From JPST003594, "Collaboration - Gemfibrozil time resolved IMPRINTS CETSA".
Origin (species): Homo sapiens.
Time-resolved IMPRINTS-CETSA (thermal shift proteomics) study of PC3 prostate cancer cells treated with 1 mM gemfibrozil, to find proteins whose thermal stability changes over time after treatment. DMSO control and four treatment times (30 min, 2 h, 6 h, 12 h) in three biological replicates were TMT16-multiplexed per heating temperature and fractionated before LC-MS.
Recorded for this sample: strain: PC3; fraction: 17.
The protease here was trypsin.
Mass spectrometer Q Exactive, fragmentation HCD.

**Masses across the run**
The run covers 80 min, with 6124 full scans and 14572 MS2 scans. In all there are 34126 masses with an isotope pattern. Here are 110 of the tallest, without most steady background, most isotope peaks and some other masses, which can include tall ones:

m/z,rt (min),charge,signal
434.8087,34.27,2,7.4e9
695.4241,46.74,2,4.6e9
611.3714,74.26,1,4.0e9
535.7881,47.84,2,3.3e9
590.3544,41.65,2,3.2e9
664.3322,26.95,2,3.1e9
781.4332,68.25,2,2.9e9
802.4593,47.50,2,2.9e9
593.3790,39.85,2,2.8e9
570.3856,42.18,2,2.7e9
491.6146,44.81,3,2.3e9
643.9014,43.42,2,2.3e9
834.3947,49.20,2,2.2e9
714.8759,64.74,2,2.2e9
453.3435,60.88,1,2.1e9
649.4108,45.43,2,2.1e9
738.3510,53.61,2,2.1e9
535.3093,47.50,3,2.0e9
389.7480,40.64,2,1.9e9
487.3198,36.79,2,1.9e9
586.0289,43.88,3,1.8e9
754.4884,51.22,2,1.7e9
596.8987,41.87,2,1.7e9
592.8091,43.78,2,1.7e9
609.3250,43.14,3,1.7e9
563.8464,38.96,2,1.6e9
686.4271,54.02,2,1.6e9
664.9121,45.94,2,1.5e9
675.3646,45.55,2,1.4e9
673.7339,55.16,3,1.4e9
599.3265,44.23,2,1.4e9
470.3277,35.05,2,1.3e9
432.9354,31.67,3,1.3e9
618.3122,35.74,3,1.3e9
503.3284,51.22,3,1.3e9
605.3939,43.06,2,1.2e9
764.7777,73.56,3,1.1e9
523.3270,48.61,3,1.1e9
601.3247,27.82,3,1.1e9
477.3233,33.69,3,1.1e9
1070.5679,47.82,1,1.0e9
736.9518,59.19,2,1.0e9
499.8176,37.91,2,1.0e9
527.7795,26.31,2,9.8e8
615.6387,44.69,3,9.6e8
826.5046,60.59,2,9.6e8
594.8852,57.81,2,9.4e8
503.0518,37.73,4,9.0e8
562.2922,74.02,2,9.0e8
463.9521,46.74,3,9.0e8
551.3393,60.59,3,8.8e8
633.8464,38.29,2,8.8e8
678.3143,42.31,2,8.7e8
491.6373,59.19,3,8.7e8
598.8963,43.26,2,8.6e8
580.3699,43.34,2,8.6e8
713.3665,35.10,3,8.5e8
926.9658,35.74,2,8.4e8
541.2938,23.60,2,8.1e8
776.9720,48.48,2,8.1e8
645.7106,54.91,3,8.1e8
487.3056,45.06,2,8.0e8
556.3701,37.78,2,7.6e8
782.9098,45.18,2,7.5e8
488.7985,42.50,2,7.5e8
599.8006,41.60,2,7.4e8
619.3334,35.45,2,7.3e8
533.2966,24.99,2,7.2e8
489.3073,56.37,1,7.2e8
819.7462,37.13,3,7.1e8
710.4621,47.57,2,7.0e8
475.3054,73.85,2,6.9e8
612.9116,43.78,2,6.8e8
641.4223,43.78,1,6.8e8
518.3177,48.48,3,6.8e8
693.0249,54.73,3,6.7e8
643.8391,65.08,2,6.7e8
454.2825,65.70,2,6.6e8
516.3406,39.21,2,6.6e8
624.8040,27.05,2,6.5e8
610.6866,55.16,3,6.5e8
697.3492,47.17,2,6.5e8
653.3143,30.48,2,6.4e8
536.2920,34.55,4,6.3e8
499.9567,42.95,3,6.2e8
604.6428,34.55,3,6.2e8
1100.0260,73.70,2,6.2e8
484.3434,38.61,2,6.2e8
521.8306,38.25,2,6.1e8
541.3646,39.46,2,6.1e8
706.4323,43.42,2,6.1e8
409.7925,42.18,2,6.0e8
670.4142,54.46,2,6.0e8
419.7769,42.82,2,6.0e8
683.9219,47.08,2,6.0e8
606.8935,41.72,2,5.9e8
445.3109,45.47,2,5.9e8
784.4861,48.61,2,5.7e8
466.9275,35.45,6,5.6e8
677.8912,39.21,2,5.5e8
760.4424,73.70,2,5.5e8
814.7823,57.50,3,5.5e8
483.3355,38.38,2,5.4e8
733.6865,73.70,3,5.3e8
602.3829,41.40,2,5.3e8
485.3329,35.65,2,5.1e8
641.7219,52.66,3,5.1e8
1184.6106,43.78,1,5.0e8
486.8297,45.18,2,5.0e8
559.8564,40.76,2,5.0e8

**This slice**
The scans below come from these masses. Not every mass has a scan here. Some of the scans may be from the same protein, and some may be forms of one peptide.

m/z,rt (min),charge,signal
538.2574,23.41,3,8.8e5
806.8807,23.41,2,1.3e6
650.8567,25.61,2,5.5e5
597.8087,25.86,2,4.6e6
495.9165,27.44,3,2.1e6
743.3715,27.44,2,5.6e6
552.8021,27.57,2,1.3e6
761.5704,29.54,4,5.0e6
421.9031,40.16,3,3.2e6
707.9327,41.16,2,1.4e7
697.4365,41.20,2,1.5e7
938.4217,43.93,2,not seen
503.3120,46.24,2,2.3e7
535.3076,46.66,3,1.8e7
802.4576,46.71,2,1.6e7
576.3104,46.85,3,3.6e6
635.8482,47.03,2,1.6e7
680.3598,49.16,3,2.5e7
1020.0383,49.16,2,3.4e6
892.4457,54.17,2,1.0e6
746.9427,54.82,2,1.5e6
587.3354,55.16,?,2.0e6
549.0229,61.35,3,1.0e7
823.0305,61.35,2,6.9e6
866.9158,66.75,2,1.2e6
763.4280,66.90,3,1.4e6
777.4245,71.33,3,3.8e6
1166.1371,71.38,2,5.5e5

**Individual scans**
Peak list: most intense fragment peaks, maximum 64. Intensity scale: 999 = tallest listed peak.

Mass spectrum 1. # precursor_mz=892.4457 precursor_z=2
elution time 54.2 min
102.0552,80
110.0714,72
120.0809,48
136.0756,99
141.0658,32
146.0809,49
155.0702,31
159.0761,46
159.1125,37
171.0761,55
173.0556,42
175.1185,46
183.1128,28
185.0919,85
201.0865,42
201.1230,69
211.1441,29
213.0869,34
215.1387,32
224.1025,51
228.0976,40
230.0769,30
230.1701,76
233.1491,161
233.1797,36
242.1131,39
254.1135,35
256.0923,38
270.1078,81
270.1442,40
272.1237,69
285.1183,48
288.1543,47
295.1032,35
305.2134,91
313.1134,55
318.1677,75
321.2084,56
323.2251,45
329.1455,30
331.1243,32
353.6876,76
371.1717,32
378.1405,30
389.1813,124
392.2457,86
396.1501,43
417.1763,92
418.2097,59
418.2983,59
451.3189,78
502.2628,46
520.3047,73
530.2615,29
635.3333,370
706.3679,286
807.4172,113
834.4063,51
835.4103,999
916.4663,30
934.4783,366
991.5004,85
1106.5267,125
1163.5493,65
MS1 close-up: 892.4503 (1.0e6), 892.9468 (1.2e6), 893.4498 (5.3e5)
Proposed sequence: [+304.2071]-SQDAEVGDGTTSVTL (almost certain)
Explained peaks: 102.0552 (E immonium) | 141.0658 (internal GT-H2O) | 159.0761 (internal GT) | 173.0556 (internal GD) | 183.1128 (internal VT-H2O) | 201.0865 (internal AE) | 201.1230 (internal VT) | 215.1387 (y2-H2O) | 230.0769 (internal GDG) | 233.1491 (y2) | 270.1442 (internal TSV-H2O) | 272.1237 (internal VGD) | 288.1543 (internal TSV) | 305.2134 (intact tag) | 329.1455 (internal VGDG) | 331.1243 (internal GDGT) | 392.2457 (b1) | 520.3047 (b2) | 635.3333 (b3) | 706.3679 (b4) | 807.4172 (a5) | 835.4103 (b5) | 916.4663 (b6-H2O) | 934.4783 (b6) | 991.5004 (b7) | 1106.5267 (b8) | 1163.5493 (b9)

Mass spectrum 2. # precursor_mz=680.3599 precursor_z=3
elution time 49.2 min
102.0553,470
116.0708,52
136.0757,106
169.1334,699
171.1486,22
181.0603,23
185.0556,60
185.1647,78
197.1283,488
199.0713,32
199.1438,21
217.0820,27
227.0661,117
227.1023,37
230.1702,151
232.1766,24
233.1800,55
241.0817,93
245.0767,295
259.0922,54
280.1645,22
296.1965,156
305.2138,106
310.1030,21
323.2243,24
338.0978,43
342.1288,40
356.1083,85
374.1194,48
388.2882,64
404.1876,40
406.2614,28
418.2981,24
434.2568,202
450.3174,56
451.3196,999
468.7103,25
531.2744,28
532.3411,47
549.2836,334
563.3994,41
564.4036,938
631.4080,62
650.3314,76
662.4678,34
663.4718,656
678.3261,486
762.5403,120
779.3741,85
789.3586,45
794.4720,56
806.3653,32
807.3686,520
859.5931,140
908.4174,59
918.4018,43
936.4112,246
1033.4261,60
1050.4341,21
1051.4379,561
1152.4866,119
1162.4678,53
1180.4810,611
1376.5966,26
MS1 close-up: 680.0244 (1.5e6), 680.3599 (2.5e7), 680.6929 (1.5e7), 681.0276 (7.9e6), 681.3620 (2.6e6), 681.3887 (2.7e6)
Proposed sequence: [+304.2071]-EDEEEDEPVVIK[+304.2071] (almost certain)
Explained peaks: 102.0553 (E immonium) | 169.1334 (internal PV-CO) | 171.1486 (internal VV-CO) | 197.1283 (internal PV) | 199.1438 (internal VV) | 217.0820 (internal DE-CO) | 227.0661 (internal DE-H2O) | 227.1023 (internal EP) | 241.0817 (internal EE-H2O) | 245.0767 (internal DE) | 259.0922 (internal EE) | 296.1965 (internal PVV) | 305.2138 (intact tag) | 342.1288 (internal DEP) | 356.1083 (internal DEE-H2O) | 374.1194 (internal DEE) | 406.2614 (a1) | 434.2568 (b1) | 451.3196 (y1) | 531.2744 (b2-H2O) | 549.2836 (b2) | 564.4036 (y2) | 650.3314 (a3) | 663.4718 (y3) | 678.3261 (b3) | 762.5403 (y4) | 779.3741 (a4) | 789.3586 (b4-H2O) | 807.3686 (b4) | 859.5931 (y5) | 908.4174 (a5) | 918.4018 (b5-H2O) | 936.4112 (b5) | 1033.4261 (b6-H2O) | 1051.4379 (b6) | 1152.4866 (a7) | 1162.4678 (b7-H2O) | 1180.4810 (b7) | 1376.5966 (b9)

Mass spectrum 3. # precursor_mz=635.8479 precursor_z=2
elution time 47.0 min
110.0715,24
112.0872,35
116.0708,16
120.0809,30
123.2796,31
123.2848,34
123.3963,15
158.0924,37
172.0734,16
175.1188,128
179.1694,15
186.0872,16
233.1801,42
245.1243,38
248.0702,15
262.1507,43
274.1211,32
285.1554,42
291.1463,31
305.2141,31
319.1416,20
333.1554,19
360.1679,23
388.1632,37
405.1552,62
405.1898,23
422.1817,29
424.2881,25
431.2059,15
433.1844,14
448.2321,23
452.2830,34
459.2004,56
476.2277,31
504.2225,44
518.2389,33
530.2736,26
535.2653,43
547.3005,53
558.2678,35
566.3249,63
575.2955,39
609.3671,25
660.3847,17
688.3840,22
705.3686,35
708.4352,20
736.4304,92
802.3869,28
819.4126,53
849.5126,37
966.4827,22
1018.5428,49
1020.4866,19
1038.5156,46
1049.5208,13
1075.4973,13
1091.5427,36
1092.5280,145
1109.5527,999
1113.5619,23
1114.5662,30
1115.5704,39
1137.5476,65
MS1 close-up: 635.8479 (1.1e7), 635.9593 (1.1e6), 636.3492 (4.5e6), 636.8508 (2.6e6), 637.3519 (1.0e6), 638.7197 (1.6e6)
Proposed sequence: [+304.2071]-FNAVLC[+57.0215]SR (almost certain)
Explained peaks: 112.0872 (R-NH3 immonium) | 120.0809 (F immonium) | 158.0924 (y1-NH3) | 175.1188 (y1) | 245.1243 (y2-NH3) | 262.1507 (y2) | 285.1554 (internal NAV) | 305.2141 (intact tag) | 405.1552 (y3-NH3) | 422.1817 (y3) | 424.2881 (a1) | 452.2830 (b1) | 518.2389 (y4-NH3) | 535.2653 (y4) | 566.3249 (b2) | 609.3671 (a3) | 705.3686 (y6) | 708.4352 (a4) | 736.4304 (b4) | 802.3869 (y7-NH3) | 819.4126 (y7) | 849.5126 (b5)

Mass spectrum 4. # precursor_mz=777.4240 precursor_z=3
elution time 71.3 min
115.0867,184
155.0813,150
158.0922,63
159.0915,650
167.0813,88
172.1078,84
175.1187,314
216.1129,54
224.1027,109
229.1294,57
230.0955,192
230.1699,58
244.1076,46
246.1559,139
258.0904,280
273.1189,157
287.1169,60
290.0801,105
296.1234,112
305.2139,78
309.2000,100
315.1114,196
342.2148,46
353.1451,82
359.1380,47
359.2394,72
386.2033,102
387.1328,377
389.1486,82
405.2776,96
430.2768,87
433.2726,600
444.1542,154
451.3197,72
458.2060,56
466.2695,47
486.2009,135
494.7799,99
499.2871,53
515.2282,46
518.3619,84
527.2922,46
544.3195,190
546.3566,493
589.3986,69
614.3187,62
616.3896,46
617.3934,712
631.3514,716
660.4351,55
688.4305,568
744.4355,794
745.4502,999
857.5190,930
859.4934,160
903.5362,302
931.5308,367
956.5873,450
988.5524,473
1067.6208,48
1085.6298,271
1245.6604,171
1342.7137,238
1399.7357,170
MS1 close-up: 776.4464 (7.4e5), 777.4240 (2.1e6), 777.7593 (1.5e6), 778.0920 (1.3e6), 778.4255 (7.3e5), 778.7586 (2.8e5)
Proposed sequence: [+304.2071]-QLAAGWGPC[+57.0215]EVLLSNALAR (almost certain)
Explained peaks: 155.0813 (internal GP) | 158.0922 (y1-NH3) | 159.0915 (W immonium) | 175.1187 (y1) | 216.1129 (internal GW-CO) | 229.1294 (y2-NH3) | 230.0955 (internal PC[+57.0215]-CO) | 244.1076 (internal GW) | 246.1559 (y2) | 258.0904 (internal PC[+57.0215]) | 273.1189 (internal SNA) | 290.0801 (internal C[+57.0215]E) | 305.2139 (intact tag) | 315.1114 (internal GPC[+57.0215]) | 342.2148 (y3-NH3) | 359.2394 (y3) | 386.2033 (internal LSNA) | 387.1328 (internal PC[+57.0215]E) | 389.1486 (internal C[+57.0215]EV) | 405.2776 (a1) | 430.2768 (y4) | 433.2726 (b1) | 444.1542 (internal GPC[+57.0215]E) | 486.2009 (internal PC[+57.0215]EV) | 518.3619 (a2) | 527.2922 (y5-NH3) | 544.3195 (y5) | 546.3566 (b2) | 589.3986 (a3) | 614.3187 (y6-NH3) | 617.3934 (b3) | 631.3514 (y6) | 660.4351 (a4) | 688.4305 (b4) | 744.4355 (y7) | 745.4502 (b5) | 857.5190 (y8) | 903.5362 (a6) | 931.5308 (b6) | 956.5873 (y9) | 988.5524 (b7) | 1067.6208 (y10-H2O) | 1085.6298 (y10) | 1342.7137 (y12) | 1399.7357 (y13)

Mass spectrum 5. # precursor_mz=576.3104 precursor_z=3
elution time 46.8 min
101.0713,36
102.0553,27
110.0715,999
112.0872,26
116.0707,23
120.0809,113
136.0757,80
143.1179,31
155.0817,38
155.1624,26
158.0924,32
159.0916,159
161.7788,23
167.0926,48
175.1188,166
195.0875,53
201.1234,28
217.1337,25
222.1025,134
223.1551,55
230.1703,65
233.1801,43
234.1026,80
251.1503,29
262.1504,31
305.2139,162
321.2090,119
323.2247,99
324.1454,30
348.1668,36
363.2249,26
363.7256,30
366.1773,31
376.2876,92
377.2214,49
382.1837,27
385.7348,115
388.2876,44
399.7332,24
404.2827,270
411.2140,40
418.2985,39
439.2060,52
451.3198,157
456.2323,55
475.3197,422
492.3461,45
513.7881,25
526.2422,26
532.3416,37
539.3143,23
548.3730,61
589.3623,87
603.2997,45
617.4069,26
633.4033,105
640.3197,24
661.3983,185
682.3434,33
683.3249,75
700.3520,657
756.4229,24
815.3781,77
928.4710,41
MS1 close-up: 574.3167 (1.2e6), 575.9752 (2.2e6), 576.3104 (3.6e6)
Proposed sequence: [+304.2071]-VAWHIDPFGHSR at M+1 (almost certain)
Explained peaks: 110.0715 (H immonium) | 112.0872 (R-NH3 immonium) | 120.0809 (F immonium) | 158.0924 (y1-NH3) | 159.0916 (W immonium) | 167.0926 (internal GH-CO) | 175.1188 (y1) | 195.0875 (internal GH) | 223.1551 (internal HI-CO) | 251.1503 (internal HI) | 262.1504 (y2) | 305.2139 (intact tag) | 324.1454 (internal WH) | 366.1773 (internal HID) | 376.2876 (a1) | 382.1837 (y3-NH3) | 399.7332 (b4 2+) | 404.2827 (b1) | 439.2060 (y4-NH3) | 456.2323 (y4) | 475.3197 (b2) | 513.7881 (b6 2+) | 526.2422 (internal PFGHS) | 603.2997 (y5) | 633.4033 (a3) | 661.3983 (b3) | 682.3434 (y6-H2O) | 683.3249 (y6-NH3) | 700.3520 (y6) | 815.3781 (y7) | 928.4710 (y8)

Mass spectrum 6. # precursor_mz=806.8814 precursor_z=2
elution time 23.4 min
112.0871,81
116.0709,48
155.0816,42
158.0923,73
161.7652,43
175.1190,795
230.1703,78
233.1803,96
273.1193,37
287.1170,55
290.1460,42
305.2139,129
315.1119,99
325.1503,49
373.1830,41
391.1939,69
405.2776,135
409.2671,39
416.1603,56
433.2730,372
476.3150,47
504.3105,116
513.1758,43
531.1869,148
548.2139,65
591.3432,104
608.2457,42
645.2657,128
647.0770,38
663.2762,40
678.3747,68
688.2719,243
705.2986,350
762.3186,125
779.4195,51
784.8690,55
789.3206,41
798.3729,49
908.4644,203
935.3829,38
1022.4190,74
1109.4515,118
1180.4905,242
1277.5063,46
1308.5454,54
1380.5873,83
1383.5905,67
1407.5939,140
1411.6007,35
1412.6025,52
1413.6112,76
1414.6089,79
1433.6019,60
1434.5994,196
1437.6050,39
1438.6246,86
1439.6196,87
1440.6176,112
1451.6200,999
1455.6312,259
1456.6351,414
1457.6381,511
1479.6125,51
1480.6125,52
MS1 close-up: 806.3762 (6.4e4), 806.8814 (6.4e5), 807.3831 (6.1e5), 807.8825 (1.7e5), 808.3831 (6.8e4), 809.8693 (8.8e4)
Proposed sequence: [+304.2071]-QASSETPGC[+57.0215]TDR (almost certain)
Explained peaks: 112.0871 (R-NH3 immonium) | 155.0816 (internal PG) | 158.0923 (y1-NH3) | 175.1190 (y1) | 273.1193 (y2-NH3) | 290.1460 (y2) | 305.2139 (intact tag) | 315.1119 (internal PGC[+57.0215]) | 373.1830 (y3-H2O) | 391.1939 (y3) | 405.2776 (a1) | 416.1603 (internal TPGC[+57.0215]) | 433.2730 (b1) | 476.3150 (a2) | 504.3105 (b2) | 531.1869 (internal PGC[+57.0215]TD) | 591.3432 (b3) | 608.2457 (y5) | 678.3747 (b4) | 688.2719 (y6-NH3) | 705.2986 (y6) | 789.3206 (y7-NH3) | 798.3729 (p-NH3 2+) | 908.4644 (b6) | 935.3829 (y8) | 1022.4190 (y9) | 1109.4515 (y10) | 1180.4905 (y11)

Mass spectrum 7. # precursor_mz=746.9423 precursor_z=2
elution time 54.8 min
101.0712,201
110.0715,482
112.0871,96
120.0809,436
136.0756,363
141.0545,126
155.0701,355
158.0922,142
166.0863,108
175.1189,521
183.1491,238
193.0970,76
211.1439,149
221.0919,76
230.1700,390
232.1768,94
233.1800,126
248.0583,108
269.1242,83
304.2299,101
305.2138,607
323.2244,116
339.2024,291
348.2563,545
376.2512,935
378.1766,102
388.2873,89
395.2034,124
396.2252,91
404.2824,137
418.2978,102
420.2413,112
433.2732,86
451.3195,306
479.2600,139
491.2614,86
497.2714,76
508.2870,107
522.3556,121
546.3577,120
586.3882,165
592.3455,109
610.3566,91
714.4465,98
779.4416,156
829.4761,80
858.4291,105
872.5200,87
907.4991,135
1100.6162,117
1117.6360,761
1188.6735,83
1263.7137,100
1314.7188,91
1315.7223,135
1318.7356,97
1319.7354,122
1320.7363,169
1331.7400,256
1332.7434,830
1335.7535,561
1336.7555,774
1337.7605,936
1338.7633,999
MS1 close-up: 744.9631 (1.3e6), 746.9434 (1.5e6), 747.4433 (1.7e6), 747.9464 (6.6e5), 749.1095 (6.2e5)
Proposed sequence: [+304.2071]-APLQGTLLGYR (almost certain)
Explained peaks: 101.0712 (Q immonium) | 112.0871 (R-NH3 immonium) | 136.0756 (Y immonium) | 158.0922 (y1-NH3) | 175.1189 (y1) | 305.2138 (intact tag) | 339.2024 (internal PLQ) | 348.2563 (a1) | 376.2512 (b1) | 378.1766 (y3-NH3) | 395.2034 (y3) | 396.2252 (internal PLQG) | 491.2614 (y4-NH3) | 497.2714 (internal PLQGT) | 508.2870 (y4) | 586.3882 (b3) | 610.3566 (internal PLQGTL) | 714.4465 (b4) | 779.4416 (y7) | 872.5200 (b6) | 907.4991 (y8) | 1100.6162 (y10-NH3) | 1117.6360 (y10)

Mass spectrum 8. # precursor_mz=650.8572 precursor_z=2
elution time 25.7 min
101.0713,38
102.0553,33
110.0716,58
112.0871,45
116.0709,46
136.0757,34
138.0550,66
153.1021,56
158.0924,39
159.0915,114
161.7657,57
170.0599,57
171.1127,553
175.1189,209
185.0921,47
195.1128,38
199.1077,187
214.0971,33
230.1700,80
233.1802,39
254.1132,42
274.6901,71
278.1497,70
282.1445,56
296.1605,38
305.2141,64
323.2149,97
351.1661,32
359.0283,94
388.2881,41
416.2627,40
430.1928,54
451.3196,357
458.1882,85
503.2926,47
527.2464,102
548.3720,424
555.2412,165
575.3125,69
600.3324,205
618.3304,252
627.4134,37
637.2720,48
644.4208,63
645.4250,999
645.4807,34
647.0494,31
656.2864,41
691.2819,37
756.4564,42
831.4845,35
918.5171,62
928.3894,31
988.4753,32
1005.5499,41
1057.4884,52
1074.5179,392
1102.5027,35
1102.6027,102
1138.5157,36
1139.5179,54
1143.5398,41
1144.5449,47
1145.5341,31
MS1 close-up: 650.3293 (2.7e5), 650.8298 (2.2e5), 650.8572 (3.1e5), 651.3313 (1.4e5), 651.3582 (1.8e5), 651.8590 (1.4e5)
Proposed sequence: TPPSSGEPPK[+304.2071] (almost certain)
Explained peaks: 102.0553 (E immonium) | 171.1127 (a2) | 185.0921 (internal PS) | 195.1128 (internal PP) | 199.1077 (b2) | 278.1497 (b3-H2O) | 282.1445 (internal PPS) | 296.1605 (b3) | 305.2141 (intact tag) | 451.3196 (y1) | 458.1882 (internal PSSGE) | 527.2464 (b6) | 548.3720 (y2) | 555.2412 (internal PPSSGE) | 600.3324 (y9 2+) | 627.4134 (y3-H2O) | 645.4250 (y3) | 656.2864 (b7) | 756.4564 (y4-H2O) | 831.4845 (y5) | 918.5171 (y6) | 1005.5499 (y7) | 1102.6027 (y8)

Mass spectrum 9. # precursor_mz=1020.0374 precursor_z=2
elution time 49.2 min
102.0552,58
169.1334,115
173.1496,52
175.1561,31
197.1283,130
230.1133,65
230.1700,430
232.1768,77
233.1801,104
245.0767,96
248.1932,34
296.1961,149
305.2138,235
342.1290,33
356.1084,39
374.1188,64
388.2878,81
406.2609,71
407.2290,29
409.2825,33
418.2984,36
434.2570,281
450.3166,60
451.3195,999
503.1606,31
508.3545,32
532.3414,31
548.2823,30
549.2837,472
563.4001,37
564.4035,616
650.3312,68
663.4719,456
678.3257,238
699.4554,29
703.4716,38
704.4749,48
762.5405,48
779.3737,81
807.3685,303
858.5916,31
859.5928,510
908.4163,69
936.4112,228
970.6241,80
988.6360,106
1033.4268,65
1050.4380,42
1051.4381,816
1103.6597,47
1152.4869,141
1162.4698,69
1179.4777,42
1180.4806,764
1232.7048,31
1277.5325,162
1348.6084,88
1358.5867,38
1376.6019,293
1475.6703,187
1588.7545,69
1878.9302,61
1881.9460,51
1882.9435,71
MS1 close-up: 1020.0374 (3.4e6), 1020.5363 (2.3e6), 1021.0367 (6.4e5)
Same neutral mass as scan 2, at another charge and at about the same time. The peaks in common include that scan's b6, b7, b9, y1, y2, y3, y4 and y5.
Proposed sequence: [+304.2071]-EDEEEDEPVVIK[+304.2071] (almost certain)
Explained peaks: 102.0552 (E immonium) | 169.1334 (internal PV-CO) | 197.1283 (internal PV) | 245.0767 (internal DE) | 296.1961 (internal PVV) | 305.2138 (intact tag) | 342.1290 (internal DEP) | 356.1084 (internal DEE-H2O) | 374.1188 (internal DEE) | 406.2609 (a1) | 409.2825 (internal PVVI) | 434.2570 (b1) | 451.3195 (y1) | 503.1606 (internal DEEE) | 549.2837 (b2) | 564.4035 (y2) | 650.3312 (a3) | 663.4719 (y3) | 678.3257 (b3) | 762.5405 (y4) | 779.3737 (a4) | 807.3685 (b4) | 859.5928 (y5) | 908.4163 (a5) | 936.4112 (b5) | 970.6241 (y6-H2O) | 988.6360 (y6) | 1033.4268 (b6-H2O) | 1051.4381 (b6) | 1103.6597 (y7) | 1152.4869 (a7) | 1162.4698 (b7-H2O) | 1180.4806 (b7) | 1232.7048 (y8) | 1277.5325 (b8) | 1348.6084 (a9) | 1358.5867 (b9-H2O) | 1376.6019 (b9) | 1475.6703 (b10) | 1588.7545 (b11)

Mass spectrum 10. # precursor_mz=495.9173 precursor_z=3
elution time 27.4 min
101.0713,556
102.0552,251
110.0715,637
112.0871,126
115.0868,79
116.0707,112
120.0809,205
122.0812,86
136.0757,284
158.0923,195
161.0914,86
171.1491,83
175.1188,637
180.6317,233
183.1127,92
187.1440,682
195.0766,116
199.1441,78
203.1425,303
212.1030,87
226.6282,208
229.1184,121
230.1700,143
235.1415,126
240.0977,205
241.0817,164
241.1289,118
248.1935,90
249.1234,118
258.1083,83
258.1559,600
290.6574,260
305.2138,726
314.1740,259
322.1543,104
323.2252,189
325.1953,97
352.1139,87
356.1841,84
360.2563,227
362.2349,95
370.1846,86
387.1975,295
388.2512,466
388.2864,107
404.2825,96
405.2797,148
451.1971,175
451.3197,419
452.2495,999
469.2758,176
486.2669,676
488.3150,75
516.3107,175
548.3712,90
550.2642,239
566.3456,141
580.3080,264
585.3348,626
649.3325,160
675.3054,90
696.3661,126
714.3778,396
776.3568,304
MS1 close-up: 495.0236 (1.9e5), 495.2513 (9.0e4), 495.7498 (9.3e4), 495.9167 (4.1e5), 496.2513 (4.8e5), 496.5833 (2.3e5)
Proposed sequence: [+304.2071]-M[+15.9949]QQEVVEM[+15.9949]R (almost certain)
Explained peaks: 101.0713 (Q immonium) | 102.0552 (E immonium) | 112.0871 (R-NH3 immonium) | 158.0923 (y1-NH3) | 175.1188 (y1) | 258.1559 (y2-CH4SO) | 305.2138 (intact tag) | 322.1543 (y2) | 387.1975 (y3-CH4SO) | 451.1971 (y3) | 452.2495 (b1) | 486.2669 (y4-CH4SO) | 516.3107 (b2-CH4SO) | 550.2642 (y4) | 580.3080 (b2) | 585.3348 (y5-CH4SO) | 649.3325 (y5) | 714.3778 (y6-CH4SO)

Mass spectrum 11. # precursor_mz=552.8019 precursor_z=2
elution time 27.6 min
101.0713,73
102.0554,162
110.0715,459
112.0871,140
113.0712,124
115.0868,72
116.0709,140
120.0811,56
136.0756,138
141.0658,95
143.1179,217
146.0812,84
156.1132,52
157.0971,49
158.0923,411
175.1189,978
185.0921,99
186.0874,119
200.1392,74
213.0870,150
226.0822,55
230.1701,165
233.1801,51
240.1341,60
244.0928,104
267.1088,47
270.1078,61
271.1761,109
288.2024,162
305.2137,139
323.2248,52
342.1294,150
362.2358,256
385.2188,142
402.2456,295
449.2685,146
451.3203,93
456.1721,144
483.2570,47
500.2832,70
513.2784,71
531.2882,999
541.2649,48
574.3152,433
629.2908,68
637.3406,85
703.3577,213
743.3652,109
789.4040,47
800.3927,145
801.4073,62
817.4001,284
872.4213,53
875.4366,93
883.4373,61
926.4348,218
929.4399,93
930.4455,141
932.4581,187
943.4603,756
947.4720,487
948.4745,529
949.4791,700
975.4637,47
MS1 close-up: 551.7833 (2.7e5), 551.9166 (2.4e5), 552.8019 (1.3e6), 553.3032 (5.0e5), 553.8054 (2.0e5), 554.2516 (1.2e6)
Proposed sequence: [+304.2071]-GPDENIR (highly likely)
Explained peaks: 102.0554 (E immonium) | 112.0871 (R-NH3 immonium) | 158.0923 (y1-NH3) | 175.1189 (y1) | 271.1761 (y2-NH3) | 288.2024 (y2) | 305.2137 (intact tag) | 342.1294 (internal PDE) | 362.2358 (b1) | 385.2188 (y3-NH3) | 402.2456 (y3) | 456.1721 (internal PDEN) | 513.2784 (y4-H2O) | 531.2882 (y4) | 574.3152 (b3) | 629.2908 (y5-NH3) | 703.3577 (b4) | 743.3652 (y6) | 789.4040 (a5) | 817.4001 (b5)

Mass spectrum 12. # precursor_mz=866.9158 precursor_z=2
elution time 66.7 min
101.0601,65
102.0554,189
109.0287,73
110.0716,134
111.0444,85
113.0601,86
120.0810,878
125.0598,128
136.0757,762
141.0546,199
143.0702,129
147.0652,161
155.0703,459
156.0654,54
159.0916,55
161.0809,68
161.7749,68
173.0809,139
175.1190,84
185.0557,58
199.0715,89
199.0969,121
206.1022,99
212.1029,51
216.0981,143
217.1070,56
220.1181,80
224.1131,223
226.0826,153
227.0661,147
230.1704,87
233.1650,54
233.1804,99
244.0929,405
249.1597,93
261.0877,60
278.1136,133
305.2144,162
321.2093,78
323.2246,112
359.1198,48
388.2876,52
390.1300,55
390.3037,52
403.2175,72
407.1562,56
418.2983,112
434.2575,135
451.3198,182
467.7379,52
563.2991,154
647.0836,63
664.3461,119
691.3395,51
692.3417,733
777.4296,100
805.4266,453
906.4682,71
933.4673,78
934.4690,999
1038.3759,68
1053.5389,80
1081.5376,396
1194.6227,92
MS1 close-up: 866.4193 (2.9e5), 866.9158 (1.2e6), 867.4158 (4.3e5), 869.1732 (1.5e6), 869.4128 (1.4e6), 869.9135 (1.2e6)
Proposed sequence: [+304.2071]-EEEIEFLYNEN (almost certain)
Explained peaks: 102.0554 (E immonium) | 120.0810 (F immonium) | 136.0757 (Y immonium) | 244.0929 (y2-H2O) | 278.1136 (internal YN) | 305.2144 (intact tag) | 359.1198 (y3-NH3) | 407.1562 (internal YNE) | 434.2575 (b1) | 563.2991 (b2) | 664.3461 (a3) | 692.3417 (b3) | 777.4296 (a4) | 805.4266 (b4) | 906.4682 (a5) | 934.4690 (b5) | 1053.5389 (a6) | 1081.5376 (b6) | 1194.6227 (b7)

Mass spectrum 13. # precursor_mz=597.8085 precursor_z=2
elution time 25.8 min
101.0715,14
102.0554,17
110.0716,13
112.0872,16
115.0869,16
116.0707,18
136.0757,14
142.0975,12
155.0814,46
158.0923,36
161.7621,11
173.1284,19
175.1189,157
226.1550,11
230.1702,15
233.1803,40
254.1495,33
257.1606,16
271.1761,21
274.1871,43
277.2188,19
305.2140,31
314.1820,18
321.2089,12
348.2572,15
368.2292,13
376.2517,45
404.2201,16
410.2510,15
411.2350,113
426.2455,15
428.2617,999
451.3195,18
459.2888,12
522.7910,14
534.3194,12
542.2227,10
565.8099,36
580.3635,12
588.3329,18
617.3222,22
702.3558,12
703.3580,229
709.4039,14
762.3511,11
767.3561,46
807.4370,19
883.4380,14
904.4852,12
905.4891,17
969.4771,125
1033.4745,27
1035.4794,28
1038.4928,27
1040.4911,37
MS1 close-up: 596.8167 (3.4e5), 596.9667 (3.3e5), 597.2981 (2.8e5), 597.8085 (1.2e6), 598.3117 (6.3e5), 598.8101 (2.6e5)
Proposed sequence: [+304.2071]-AM[+15.9949]EDPGVR (highly likely)
Explained peaks: 102.0554 (E immonium) | 112.0872 (R-NH3 immonium) | 155.0814 (internal PG) | 158.0923 (y1-NH3) | 175.1189 (y1) | 254.1495 (internal PGV) | 257.1606 (y2-NH3) | 274.1871 (y2) | 305.2140 (intact tag) | 314.1820 (y3-NH3) | 348.2572 (a1) | 376.2517 (b1) | 410.2510 (y4-H2O) | 411.2350 (y4-NH3) | 428.2617 (y4) | 459.2888 (b2-CH4SO) | 565.8099 (p-CH4SO 2+) | 588.3329 (b3-CH4SO) | 703.3580 (b4-CH4SO) | 767.3561 (b4)

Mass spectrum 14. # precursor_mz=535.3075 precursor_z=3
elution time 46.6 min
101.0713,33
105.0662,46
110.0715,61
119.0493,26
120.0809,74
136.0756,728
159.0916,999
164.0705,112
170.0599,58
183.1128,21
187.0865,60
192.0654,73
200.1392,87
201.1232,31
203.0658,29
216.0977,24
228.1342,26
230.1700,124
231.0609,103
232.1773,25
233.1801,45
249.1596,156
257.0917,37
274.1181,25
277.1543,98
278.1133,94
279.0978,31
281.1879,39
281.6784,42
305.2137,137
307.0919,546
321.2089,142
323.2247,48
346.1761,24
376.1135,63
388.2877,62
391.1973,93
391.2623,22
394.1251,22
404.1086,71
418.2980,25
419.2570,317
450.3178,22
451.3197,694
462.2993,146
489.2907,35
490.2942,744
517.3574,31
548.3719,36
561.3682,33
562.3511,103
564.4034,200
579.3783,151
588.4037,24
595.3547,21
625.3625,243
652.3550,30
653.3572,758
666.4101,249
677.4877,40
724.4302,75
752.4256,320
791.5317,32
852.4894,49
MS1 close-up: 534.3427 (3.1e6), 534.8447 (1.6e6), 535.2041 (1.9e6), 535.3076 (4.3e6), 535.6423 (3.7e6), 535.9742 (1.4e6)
Proposed sequence: [+304.2071]-NAYVWSQK[+304.2071] (almost certain)
Explained peaks: 101.0713 (Q immonium) | 136.0756 (Y immonium) | 159.0916 (W immonium) | 216.0977 (internal SQ) | 274.1181 (internal WS) | 281.6784 (y2-NH3 2+) | 305.2137 (intact tag) | 391.2623 (a1) | 419.2570 (b1) | 451.3197 (y1) | 462.2993 (a2) | 490.2942 (b2) | 561.3682 (y2-H2O) | 562.3511 (y2-NH3) | 579.3783 (y2) | 625.3625 (a3) | 653.3572 (b3) | 666.4101 (y3) | 724.4302 (a4) | 752.4256 (b4) | 852.4894 (y4)

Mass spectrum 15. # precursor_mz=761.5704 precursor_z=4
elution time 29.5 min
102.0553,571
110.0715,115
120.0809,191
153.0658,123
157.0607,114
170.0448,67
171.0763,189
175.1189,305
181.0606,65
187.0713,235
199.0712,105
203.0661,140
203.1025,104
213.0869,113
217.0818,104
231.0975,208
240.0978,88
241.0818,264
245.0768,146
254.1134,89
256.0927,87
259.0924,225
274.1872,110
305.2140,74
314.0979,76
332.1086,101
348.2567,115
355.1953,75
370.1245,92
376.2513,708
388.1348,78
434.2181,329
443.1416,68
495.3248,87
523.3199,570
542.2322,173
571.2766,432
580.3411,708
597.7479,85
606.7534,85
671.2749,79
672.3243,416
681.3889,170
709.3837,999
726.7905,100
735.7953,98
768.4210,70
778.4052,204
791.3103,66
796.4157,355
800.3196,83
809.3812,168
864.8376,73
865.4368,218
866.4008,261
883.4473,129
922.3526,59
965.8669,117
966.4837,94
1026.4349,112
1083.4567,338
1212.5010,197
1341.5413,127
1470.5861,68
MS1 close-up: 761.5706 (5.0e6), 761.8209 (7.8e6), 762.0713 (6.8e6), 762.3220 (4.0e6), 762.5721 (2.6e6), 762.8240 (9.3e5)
Proposed sequence: [+304.2071]-AFGESSTESDEEEEEGC[+57.0215]GHTHC[+57.0215]VR (almost certain)
Explained peaks: 102.0553 (E immonium) | 110.0715 (H immonium) | 120.0809 (F immonium) | 175.1189 (y1) | 187.0713 (internal GE) | 199.0712 (internal ES-H2O) | 203.0661 (internal SD) | 203.1025 (internal TE-CO) | 213.0869 (internal TE-H2O) | 217.0818 (internal ES) | 231.0975 (internal TE) | 241.0818 (internal EE-H2O) | 245.0768 (internal DE) | 259.0924 (internal EE) | 274.1872 (y2) | 305.2140 (intact tag) | 314.0979 (internal ESD-H2O) | 332.1086 (internal ESD) | 348.2567 (a1) | 370.1245 (internal EEE-H2O) | 376.2513 (b1) | 388.1348 (internal EEE) | 434.2181 (y3) | 495.3248 (a2) | 523.3199 (b2) | 542.2322 (y9 2+) | 571.2766 (y4) | 580.3411 (b3) | 597.7479 (y10-H2O 2+) | 606.7534 (y10 2+) | 671.2749 (y11 2+) | 672.3243 (y5) | 681.3889 (a4) | 709.3837 (b4) | 726.7905 (y12-H2O 2+) | 735.7953 (y12 2+) | 768.4210 (a5) | 778.4052 (b5-H2O) | 791.3103 (y13-H2O 2+) | 796.4157 (b5) | 800.3196 (y13 2+) | 809.3812 (y6) | 864.8376 (y14 2+) | 865.4368 (b6-H2O) | 866.4008 (y7) | 883.4473 (b6) | 922.3526 (y15 2+) | 965.8669 (y16 2+) | 966.4837 (b7-H2O) | 1026.4349 (y8) | 1083.4567 (y9) | 1212.5010 (y10) | 1341.5413 (y11) | 1470.5861 (y12)

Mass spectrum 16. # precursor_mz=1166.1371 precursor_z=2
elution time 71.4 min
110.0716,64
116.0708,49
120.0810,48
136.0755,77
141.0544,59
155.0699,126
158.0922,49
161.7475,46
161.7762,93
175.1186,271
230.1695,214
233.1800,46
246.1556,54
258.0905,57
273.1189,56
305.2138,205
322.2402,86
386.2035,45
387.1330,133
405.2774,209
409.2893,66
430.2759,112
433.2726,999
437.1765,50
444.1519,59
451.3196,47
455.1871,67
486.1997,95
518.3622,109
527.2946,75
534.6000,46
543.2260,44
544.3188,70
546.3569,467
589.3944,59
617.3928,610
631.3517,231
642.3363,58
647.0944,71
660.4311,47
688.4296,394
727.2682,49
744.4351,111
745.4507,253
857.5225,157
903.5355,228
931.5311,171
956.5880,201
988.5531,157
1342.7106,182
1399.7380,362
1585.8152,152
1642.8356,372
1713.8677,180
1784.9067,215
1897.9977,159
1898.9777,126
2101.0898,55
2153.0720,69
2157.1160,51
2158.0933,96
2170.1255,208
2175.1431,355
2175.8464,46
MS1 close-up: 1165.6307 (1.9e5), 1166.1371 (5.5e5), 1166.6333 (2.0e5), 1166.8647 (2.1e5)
Proposed sequence: [+304.2071]-QLAAGWGPC[+57.0215]EVLLSNALAR at M+1 (almost certain)
Explained peaks: 158.0922 (y1-NH3) | 175.1186 (y1) | 246.1556 (y2) | 258.0905 (internal PC[+57.0215]) | 273.1189 (internal SNA) | 305.2138 (intact tag) | 386.2035 (internal LSNA) | 387.1330 (internal PC[+57.0215]E) | 405.2774 (a1) | 430.2759 (y4) | 433.2726 (b1) | 444.1519 (internal GPC[+57.0215]E) | 486.1997 (internal PC[+57.0215]EV) | 518.3622 (a2) | 527.2946 (y5-NH3) | 544.3188 (y5) | 546.3569 (b2) | 589.3944 (a3) | 617.3928 (b3) | 631.3517 (y6) | 660.4311 (a4) | 688.4296 (b4) | 744.4351 (y7) | 745.4507 (b5) | 857.5225 (y8) | 903.5355 (a6) | 931.5311 (b6) | 956.5880 (y9) | 988.5531 (b7) | 1342.7106 (y12) | 1399.7380 (y13) | 1585.8152 (y14) | 1642.8356 (y15) | 1713.8677 (y16) | 1784.9067 (y17) | 1897.9977 (y18)

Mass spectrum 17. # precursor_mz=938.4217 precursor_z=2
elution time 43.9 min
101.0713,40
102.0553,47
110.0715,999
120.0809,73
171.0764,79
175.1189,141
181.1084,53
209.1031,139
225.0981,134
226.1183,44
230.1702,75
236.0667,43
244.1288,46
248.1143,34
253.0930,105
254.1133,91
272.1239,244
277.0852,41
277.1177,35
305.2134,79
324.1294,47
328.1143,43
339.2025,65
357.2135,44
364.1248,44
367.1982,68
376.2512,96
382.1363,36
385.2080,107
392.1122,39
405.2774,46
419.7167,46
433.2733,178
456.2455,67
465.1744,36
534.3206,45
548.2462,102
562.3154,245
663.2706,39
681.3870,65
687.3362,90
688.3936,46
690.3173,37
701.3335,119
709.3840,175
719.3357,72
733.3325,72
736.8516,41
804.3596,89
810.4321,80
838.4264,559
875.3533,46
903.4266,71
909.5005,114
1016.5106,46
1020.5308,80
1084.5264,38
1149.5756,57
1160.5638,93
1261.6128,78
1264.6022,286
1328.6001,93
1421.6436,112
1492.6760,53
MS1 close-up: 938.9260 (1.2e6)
Proposed sequence: [+304.2071]-QEFEVM[+15.9949]EDHAGTY (almost certain)
Explained peaks: 101.0713 (Q immonium) | 102.0553 (E immonium) | 110.0715 (H immonium) | 120.0809 (F immonium) | 181.1084 (internal HA-CO) | 209.1031 (internal HA) | 225.0981 (internal DH-CO) | 253.0930 (internal DH) | 277.0852 (internal M[+15.9949]E) | 277.1177 (internal EF) | 305.2134 (intact tag) | 324.1294 (internal DHA) | 364.1248 (internal EDH-H2O) | 382.1363 (internal EDH) | 392.1122 (internal M[+15.9949]ED) | 405.2774 (a1) | 433.2733 (b1) | 534.3206 (a2) | 548.2462 (y5) | 562.3154 (b2) | 663.2706 (y6) | 681.3870 (a3) | 709.3840 (b3) | 733.3325 (b9 2+) | 810.4321 (a4) | 838.4264 (b4) | 875.3533 (y8-CH4SO) | 1020.5308 (b6-CH4SO) | 1084.5264 (b6) | 1149.5756 (b7-CH4SO) | 1264.6022 (b8-CH4SO) | 1328.6001 (b8)

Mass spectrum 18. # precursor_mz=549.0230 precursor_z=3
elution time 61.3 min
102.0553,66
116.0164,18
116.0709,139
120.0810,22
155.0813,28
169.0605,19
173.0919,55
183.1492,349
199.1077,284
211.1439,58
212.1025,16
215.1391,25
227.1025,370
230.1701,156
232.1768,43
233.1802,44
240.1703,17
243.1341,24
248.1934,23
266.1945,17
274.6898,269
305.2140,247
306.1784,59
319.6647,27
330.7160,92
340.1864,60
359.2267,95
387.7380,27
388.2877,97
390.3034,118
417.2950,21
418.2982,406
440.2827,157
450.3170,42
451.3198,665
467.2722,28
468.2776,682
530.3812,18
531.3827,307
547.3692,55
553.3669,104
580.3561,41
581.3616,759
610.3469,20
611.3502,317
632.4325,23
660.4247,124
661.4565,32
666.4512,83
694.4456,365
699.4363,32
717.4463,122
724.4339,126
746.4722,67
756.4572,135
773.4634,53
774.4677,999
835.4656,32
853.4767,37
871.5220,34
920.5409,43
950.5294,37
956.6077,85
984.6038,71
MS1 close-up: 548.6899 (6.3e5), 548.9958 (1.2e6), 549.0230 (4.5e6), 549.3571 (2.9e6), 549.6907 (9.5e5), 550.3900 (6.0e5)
Proposed sequence: [+304.2071]-ILEGGPILPK[+304.2071] (almost certain)
Explained peaks: 102.0553 (E immonium) | 212.1025 (internal GGP) | 274.6898 (y2 2+) | 305.2140 (intact tag) | 390.3034 (a1) | 418.2982 (b1) | 451.3198 (y1) | 531.3827 (b2) | 632.4325 (a3) | 660.4247 (b3) | 661.4565 (y3) | 699.4363 (b4-H2O) | 717.4463 (b4) | 746.4722 (a5) | 756.4572 (b5-H2O) | 774.4677 (b5) | 871.5220 (b6) | 956.6077 (a7) | 984.6038 (b7)

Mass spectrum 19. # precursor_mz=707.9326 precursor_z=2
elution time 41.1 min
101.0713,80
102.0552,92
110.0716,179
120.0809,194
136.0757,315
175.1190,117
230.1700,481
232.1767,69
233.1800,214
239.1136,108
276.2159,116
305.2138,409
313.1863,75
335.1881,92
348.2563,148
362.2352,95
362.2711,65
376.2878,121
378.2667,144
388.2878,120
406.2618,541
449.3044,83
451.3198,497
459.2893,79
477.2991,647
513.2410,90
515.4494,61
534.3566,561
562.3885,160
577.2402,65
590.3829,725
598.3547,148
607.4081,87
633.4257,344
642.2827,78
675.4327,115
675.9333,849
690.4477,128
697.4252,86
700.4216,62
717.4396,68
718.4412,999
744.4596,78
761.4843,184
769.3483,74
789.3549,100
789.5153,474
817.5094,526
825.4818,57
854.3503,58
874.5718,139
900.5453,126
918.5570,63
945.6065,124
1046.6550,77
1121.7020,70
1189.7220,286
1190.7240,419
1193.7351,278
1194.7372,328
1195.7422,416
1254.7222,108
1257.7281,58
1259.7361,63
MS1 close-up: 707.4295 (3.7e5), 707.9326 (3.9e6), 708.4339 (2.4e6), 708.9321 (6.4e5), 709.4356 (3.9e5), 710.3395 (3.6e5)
Proposed sequence: [+304.2071]-TALQVM[+15.9949]K[+304.2071] (almost certain)
Explained peaks: 101.0713 (Q immonium) | 305.2138 (intact tag) | 313.1863 (internal ALQ) | 378.2667 (a1) | 406.2618 (b1) | 449.3044 (a2) | 451.3198 (y1) | 459.2893 (b2-H2O) | 477.2991 (b2) | 534.3566 (y2-CH4SO) | 562.3885 (a3) | 590.3829 (b3) | 598.3547 (y2) | 633.4257 (y3-CH4SO) | 675.9333 (p-CH4SO 2+) | 690.4477 (a4) | 697.4252 (y3) | 718.4412 (b4) | 761.4843 (y4-CH4SO) | 789.5153 (a5) | 817.5094 (b5) | 825.4818 (y4) | 874.5718 (y5-CH4SO) | 900.5453 (b6-CH4SO) | 945.6065 (y6-CH4SO)

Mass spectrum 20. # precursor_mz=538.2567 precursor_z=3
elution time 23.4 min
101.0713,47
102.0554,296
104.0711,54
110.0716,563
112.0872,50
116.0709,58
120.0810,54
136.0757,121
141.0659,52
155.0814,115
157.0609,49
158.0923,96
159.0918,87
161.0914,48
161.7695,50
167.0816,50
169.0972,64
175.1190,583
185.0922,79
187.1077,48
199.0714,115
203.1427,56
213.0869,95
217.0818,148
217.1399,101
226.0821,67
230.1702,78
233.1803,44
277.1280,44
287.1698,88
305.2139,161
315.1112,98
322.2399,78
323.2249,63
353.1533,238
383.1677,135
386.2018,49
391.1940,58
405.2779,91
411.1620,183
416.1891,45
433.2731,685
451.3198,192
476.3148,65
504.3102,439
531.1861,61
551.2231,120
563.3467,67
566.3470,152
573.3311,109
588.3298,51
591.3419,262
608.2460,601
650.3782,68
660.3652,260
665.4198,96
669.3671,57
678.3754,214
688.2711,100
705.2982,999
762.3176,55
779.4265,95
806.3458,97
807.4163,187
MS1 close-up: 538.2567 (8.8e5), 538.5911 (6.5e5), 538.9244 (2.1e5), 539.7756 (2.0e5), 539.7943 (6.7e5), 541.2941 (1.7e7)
The same neutral mass as scan 6, in a different charge state and at about the same time. The peaks in common include scan 6's b1, b2, b3, b4, y1, y3, y5 and y6.
Proposed sequence: [+304.2071]-QASSETPGC[+57.0215]TDR (almost certain)
Explained peaks: 101.0713 (Q immonium) | 102.0554 (E immonium) | 112.0872 (R-NH3 immonium) | 155.0814 (internal PG) | 158.0923 (y1-NH3) | 175.1190 (y1) | 199.0714 (internal SE-H2O) | 217.0818 (internal SE) | 305.2139 (intact tag) | 315.1112 (internal PGC[+57.0215]) | 353.1533 (y6 2+) | 391.1940 (y3) | 405.2779 (a1) | 433.2731 (b1) | 476.3148 (a2) | 504.3102 (b2) | 531.1861 (internal PGC[+57.0215]TD) | 551.2231 (y4) | 563.3467 (a3) | 573.3311 (b3-H2O) | 591.3419 (b3) | 608.2460 (y5) | 650.3782 (a4) | 660.3652 (b4-H2O) | 678.3754 (b4) | 688.2711 (y6-NH3) | 705.2982 (y6) | 779.4265 (a5) | 806.3458 (y7) | 807.4163 (b5)

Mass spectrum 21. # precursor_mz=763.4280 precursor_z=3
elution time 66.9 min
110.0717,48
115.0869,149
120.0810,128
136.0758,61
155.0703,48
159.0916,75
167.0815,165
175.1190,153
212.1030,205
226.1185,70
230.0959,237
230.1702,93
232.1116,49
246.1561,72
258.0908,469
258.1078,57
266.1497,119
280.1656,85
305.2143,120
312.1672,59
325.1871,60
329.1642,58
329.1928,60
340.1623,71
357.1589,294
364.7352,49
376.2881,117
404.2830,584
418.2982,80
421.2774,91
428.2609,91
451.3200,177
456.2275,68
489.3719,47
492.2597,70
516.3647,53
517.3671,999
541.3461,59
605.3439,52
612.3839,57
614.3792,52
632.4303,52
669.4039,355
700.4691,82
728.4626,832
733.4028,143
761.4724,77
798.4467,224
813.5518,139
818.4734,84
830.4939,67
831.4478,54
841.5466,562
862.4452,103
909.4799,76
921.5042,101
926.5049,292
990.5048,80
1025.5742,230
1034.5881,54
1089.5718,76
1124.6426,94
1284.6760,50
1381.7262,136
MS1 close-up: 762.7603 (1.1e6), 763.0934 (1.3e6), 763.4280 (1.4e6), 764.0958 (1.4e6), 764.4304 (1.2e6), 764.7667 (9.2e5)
Proposed sequence: [+304.2071]-VLPNLPC[+57.0215]VVQEGAIVM[+15.9949]AR at M+2 (almost certain)
Explained peaks: 175.1190 (y1) | 212.1030 (internal PN) | 230.0959 (internal PC[+57.0215]-CO) | 246.1561 (y2) | 258.0908 (internal PC[+57.0215]) | 258.1078 (internal QE) | 305.2143 (intact tag) | 325.1871 (internal LPN) | 329.1928 (y3-CH4SO) | 357.1589 (internal PC[+57.0215]V) | 376.2881 (a1) | 404.2830 (b1) | 428.2609 (y4-CH4SO) | 456.2275 (internal PC[+57.0215]VV) | 489.3719 (a2) | 492.2597 (y4) | 517.3671 (b2) | 541.3461 (y5-CH4SO) | 605.3439 (y5) | 612.3839 (y6-CH4SO) | 669.4039 (y7-CH4SO) | 700.4691 (a4) | 728.4626 (b4) | 733.4028 (y7) | 798.4467 (y8-CH4SO) | 813.5518 (a5) | 841.5466 (b5) | 862.4452 (y8) | 926.5049 (y9-CH4SO) | 990.5048 (y9) | 1025.5742 (y10-CH4SO) | 1089.5718 (y10) | 1124.6426 (y11-CH4SO) | 1284.6760 (y12-CH4SO) | 1381.7262 (y13-CH4SO)

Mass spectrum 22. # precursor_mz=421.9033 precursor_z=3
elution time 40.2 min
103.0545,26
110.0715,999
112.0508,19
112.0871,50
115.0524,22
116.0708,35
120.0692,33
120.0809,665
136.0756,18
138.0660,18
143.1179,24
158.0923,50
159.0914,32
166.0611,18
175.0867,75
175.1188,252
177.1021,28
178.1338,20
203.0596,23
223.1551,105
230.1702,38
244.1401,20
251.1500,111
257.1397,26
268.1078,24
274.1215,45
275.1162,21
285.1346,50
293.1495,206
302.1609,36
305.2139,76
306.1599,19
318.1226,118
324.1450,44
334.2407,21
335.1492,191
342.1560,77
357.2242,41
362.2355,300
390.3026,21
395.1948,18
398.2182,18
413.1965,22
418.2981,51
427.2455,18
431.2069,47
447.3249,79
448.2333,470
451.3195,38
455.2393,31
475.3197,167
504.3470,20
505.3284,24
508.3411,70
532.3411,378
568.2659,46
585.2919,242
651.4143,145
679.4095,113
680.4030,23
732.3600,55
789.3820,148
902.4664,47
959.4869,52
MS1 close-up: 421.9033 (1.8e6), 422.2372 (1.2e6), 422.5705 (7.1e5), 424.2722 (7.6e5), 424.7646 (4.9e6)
Proposed sequence: [+304.2071]-GLGFHLC[+57.0215]R (almost certain)
Explained peaks: 110.0715 (H immonium) | 112.0871 (R-NH3 immonium) | 120.0809 (F immonium) | 158.0923 (y1-NH3) | 175.1188 (y1) | 223.1551 (internal HL-CO) | 251.1500 (internal HL) | 257.1397 (internal FH-CO) | 274.1215 (internal LC[+57.0215]) | 285.1346 (internal FH) | 293.1495 (y4 2+) | 305.2139 (intact tag) | 318.1226 (y2-NH3) | 334.2407 (a1) | 335.1492 (y2) | 342.1560 (internal GFH) | 362.2355 (b1) | 395.1948 (y6 2+) | 398.2182 (internal FHL) | 431.2069 (y3-NH3) | 447.3249 (a2) | 448.2333 (y3) | 455.2393 (internal LGFH) | 475.3197 (b2) | 504.3470 (a3) | 532.3411 (b3) | 568.2659 (y4-NH3) | 585.2919 (y4) | 651.4143 (a4) | 679.4095 (b4) | 732.3600 (y5) | 789.3820 (y6) | 902.4664 (y7)

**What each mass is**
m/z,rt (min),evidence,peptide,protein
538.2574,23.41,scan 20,[+304.2071]-QASSETPGC[+57.0215]TDR,TBC1D5
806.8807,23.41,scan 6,[+304.2071]-QASSETPGC[+57.0215]TDR,TBC1D5
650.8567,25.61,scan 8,TPPSSGEPPK[+304.2071],MAPT
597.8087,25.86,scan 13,[+304.2071]-AM[+15.9949]EDPGVR,GCN1
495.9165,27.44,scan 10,[+304.2071]-M[+15.9949]QQEVVEM[+15.9949]R,TPX2
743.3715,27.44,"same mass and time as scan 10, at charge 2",[+304.2071]-M[+15.9949]QQEVVEM[+15.9949]R,TPX2
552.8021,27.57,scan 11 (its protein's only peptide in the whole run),[+304.2071]-GPDENIR,TRMT11 (rests on one peptide)
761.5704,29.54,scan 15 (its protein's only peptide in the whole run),[+304.2071]-AFGESSTESDEEEEEGC[+57.0215]GHTHC[+57.0215]VR,PPP1R11 (rests on one peptide)
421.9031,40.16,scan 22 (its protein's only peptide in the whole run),[+304.2071]-GLGFHLC[+57.0215]R,GAA (rests on one peptide)
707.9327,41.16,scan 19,[+304.2071]-TALQVM[+15.9949]K[+304.2071],CDKN2C
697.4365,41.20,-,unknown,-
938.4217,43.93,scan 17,[+304.2071]-QEFEVM[+15.9949]EDHAGTY,MAPT
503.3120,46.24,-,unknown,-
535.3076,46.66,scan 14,[+304.2071]-NAYVWSQK[+304.2071],ARPC1A
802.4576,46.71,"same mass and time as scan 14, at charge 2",[+304.2071]-NAYVWSQK[+304.2071],ARPC1A
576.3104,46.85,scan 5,[+304.2071]-VAWHIDPFGHSR at M+1,MAN2B1
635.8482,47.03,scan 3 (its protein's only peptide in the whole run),[+304.2071]-FNAVLC[+57.0215]SR,ANXA11 (rests on one peptide)
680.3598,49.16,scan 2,[+304.2071]-EDEEEDEPVVIK[+304.2071],TPX2
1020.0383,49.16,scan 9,[+304.2071]-EDEEEDEPVVIK[+304.2071],TPX2
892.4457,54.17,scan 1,[+304.2071]-SQDAEVGDGTTSVTL,CCT7
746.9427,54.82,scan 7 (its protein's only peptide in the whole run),[+304.2071]-APLQGTLLGYR,AXL (rests on one peptide)
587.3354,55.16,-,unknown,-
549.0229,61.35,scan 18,[+304.2071]-ILEGGPILPK[+304.2071],TPX2
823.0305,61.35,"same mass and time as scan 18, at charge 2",[+304.2071]-ILEGGPILPK[+304.2071],TPX2
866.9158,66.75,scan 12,[+304.2071]-EEEIEFLYNEN,IARS1
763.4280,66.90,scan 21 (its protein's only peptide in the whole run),[+304.2071]-VLPNLPC[+57.0215]VVQEGAIVM[+15.9949]AR at M+2,PYCR3 (rests on one peptide)
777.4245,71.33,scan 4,[+304.2071]-QLAAGWGPC[+57.0215]EVLLSNALAR,MAN2B1
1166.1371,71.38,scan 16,[+304.2071]-QLAAGWGPC[+57.0215]EVLLSNALAR at M+1,MAN2B1

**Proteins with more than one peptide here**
- Scans 2, 9, 10 and 18: 3 peptides of Targeting protein for Xklp2 (TPX2, Q9ULW0). These scans cover residues 221-229, 411-420 and 501-512 of its 747 residues.
- Scans 4, 5 and 16: 2 peptides of Lysosomal alpha-mannosidase (MAN2B1, O00754). These scans cover residues 191-202 and 464-482 of its 1011 residues.
- Scans 8 and 17: 2 peptides of Microtubule-associated protein tau (MAPT, P10636). These scans cover residues 6-18 and 498-507 of its 758 residues.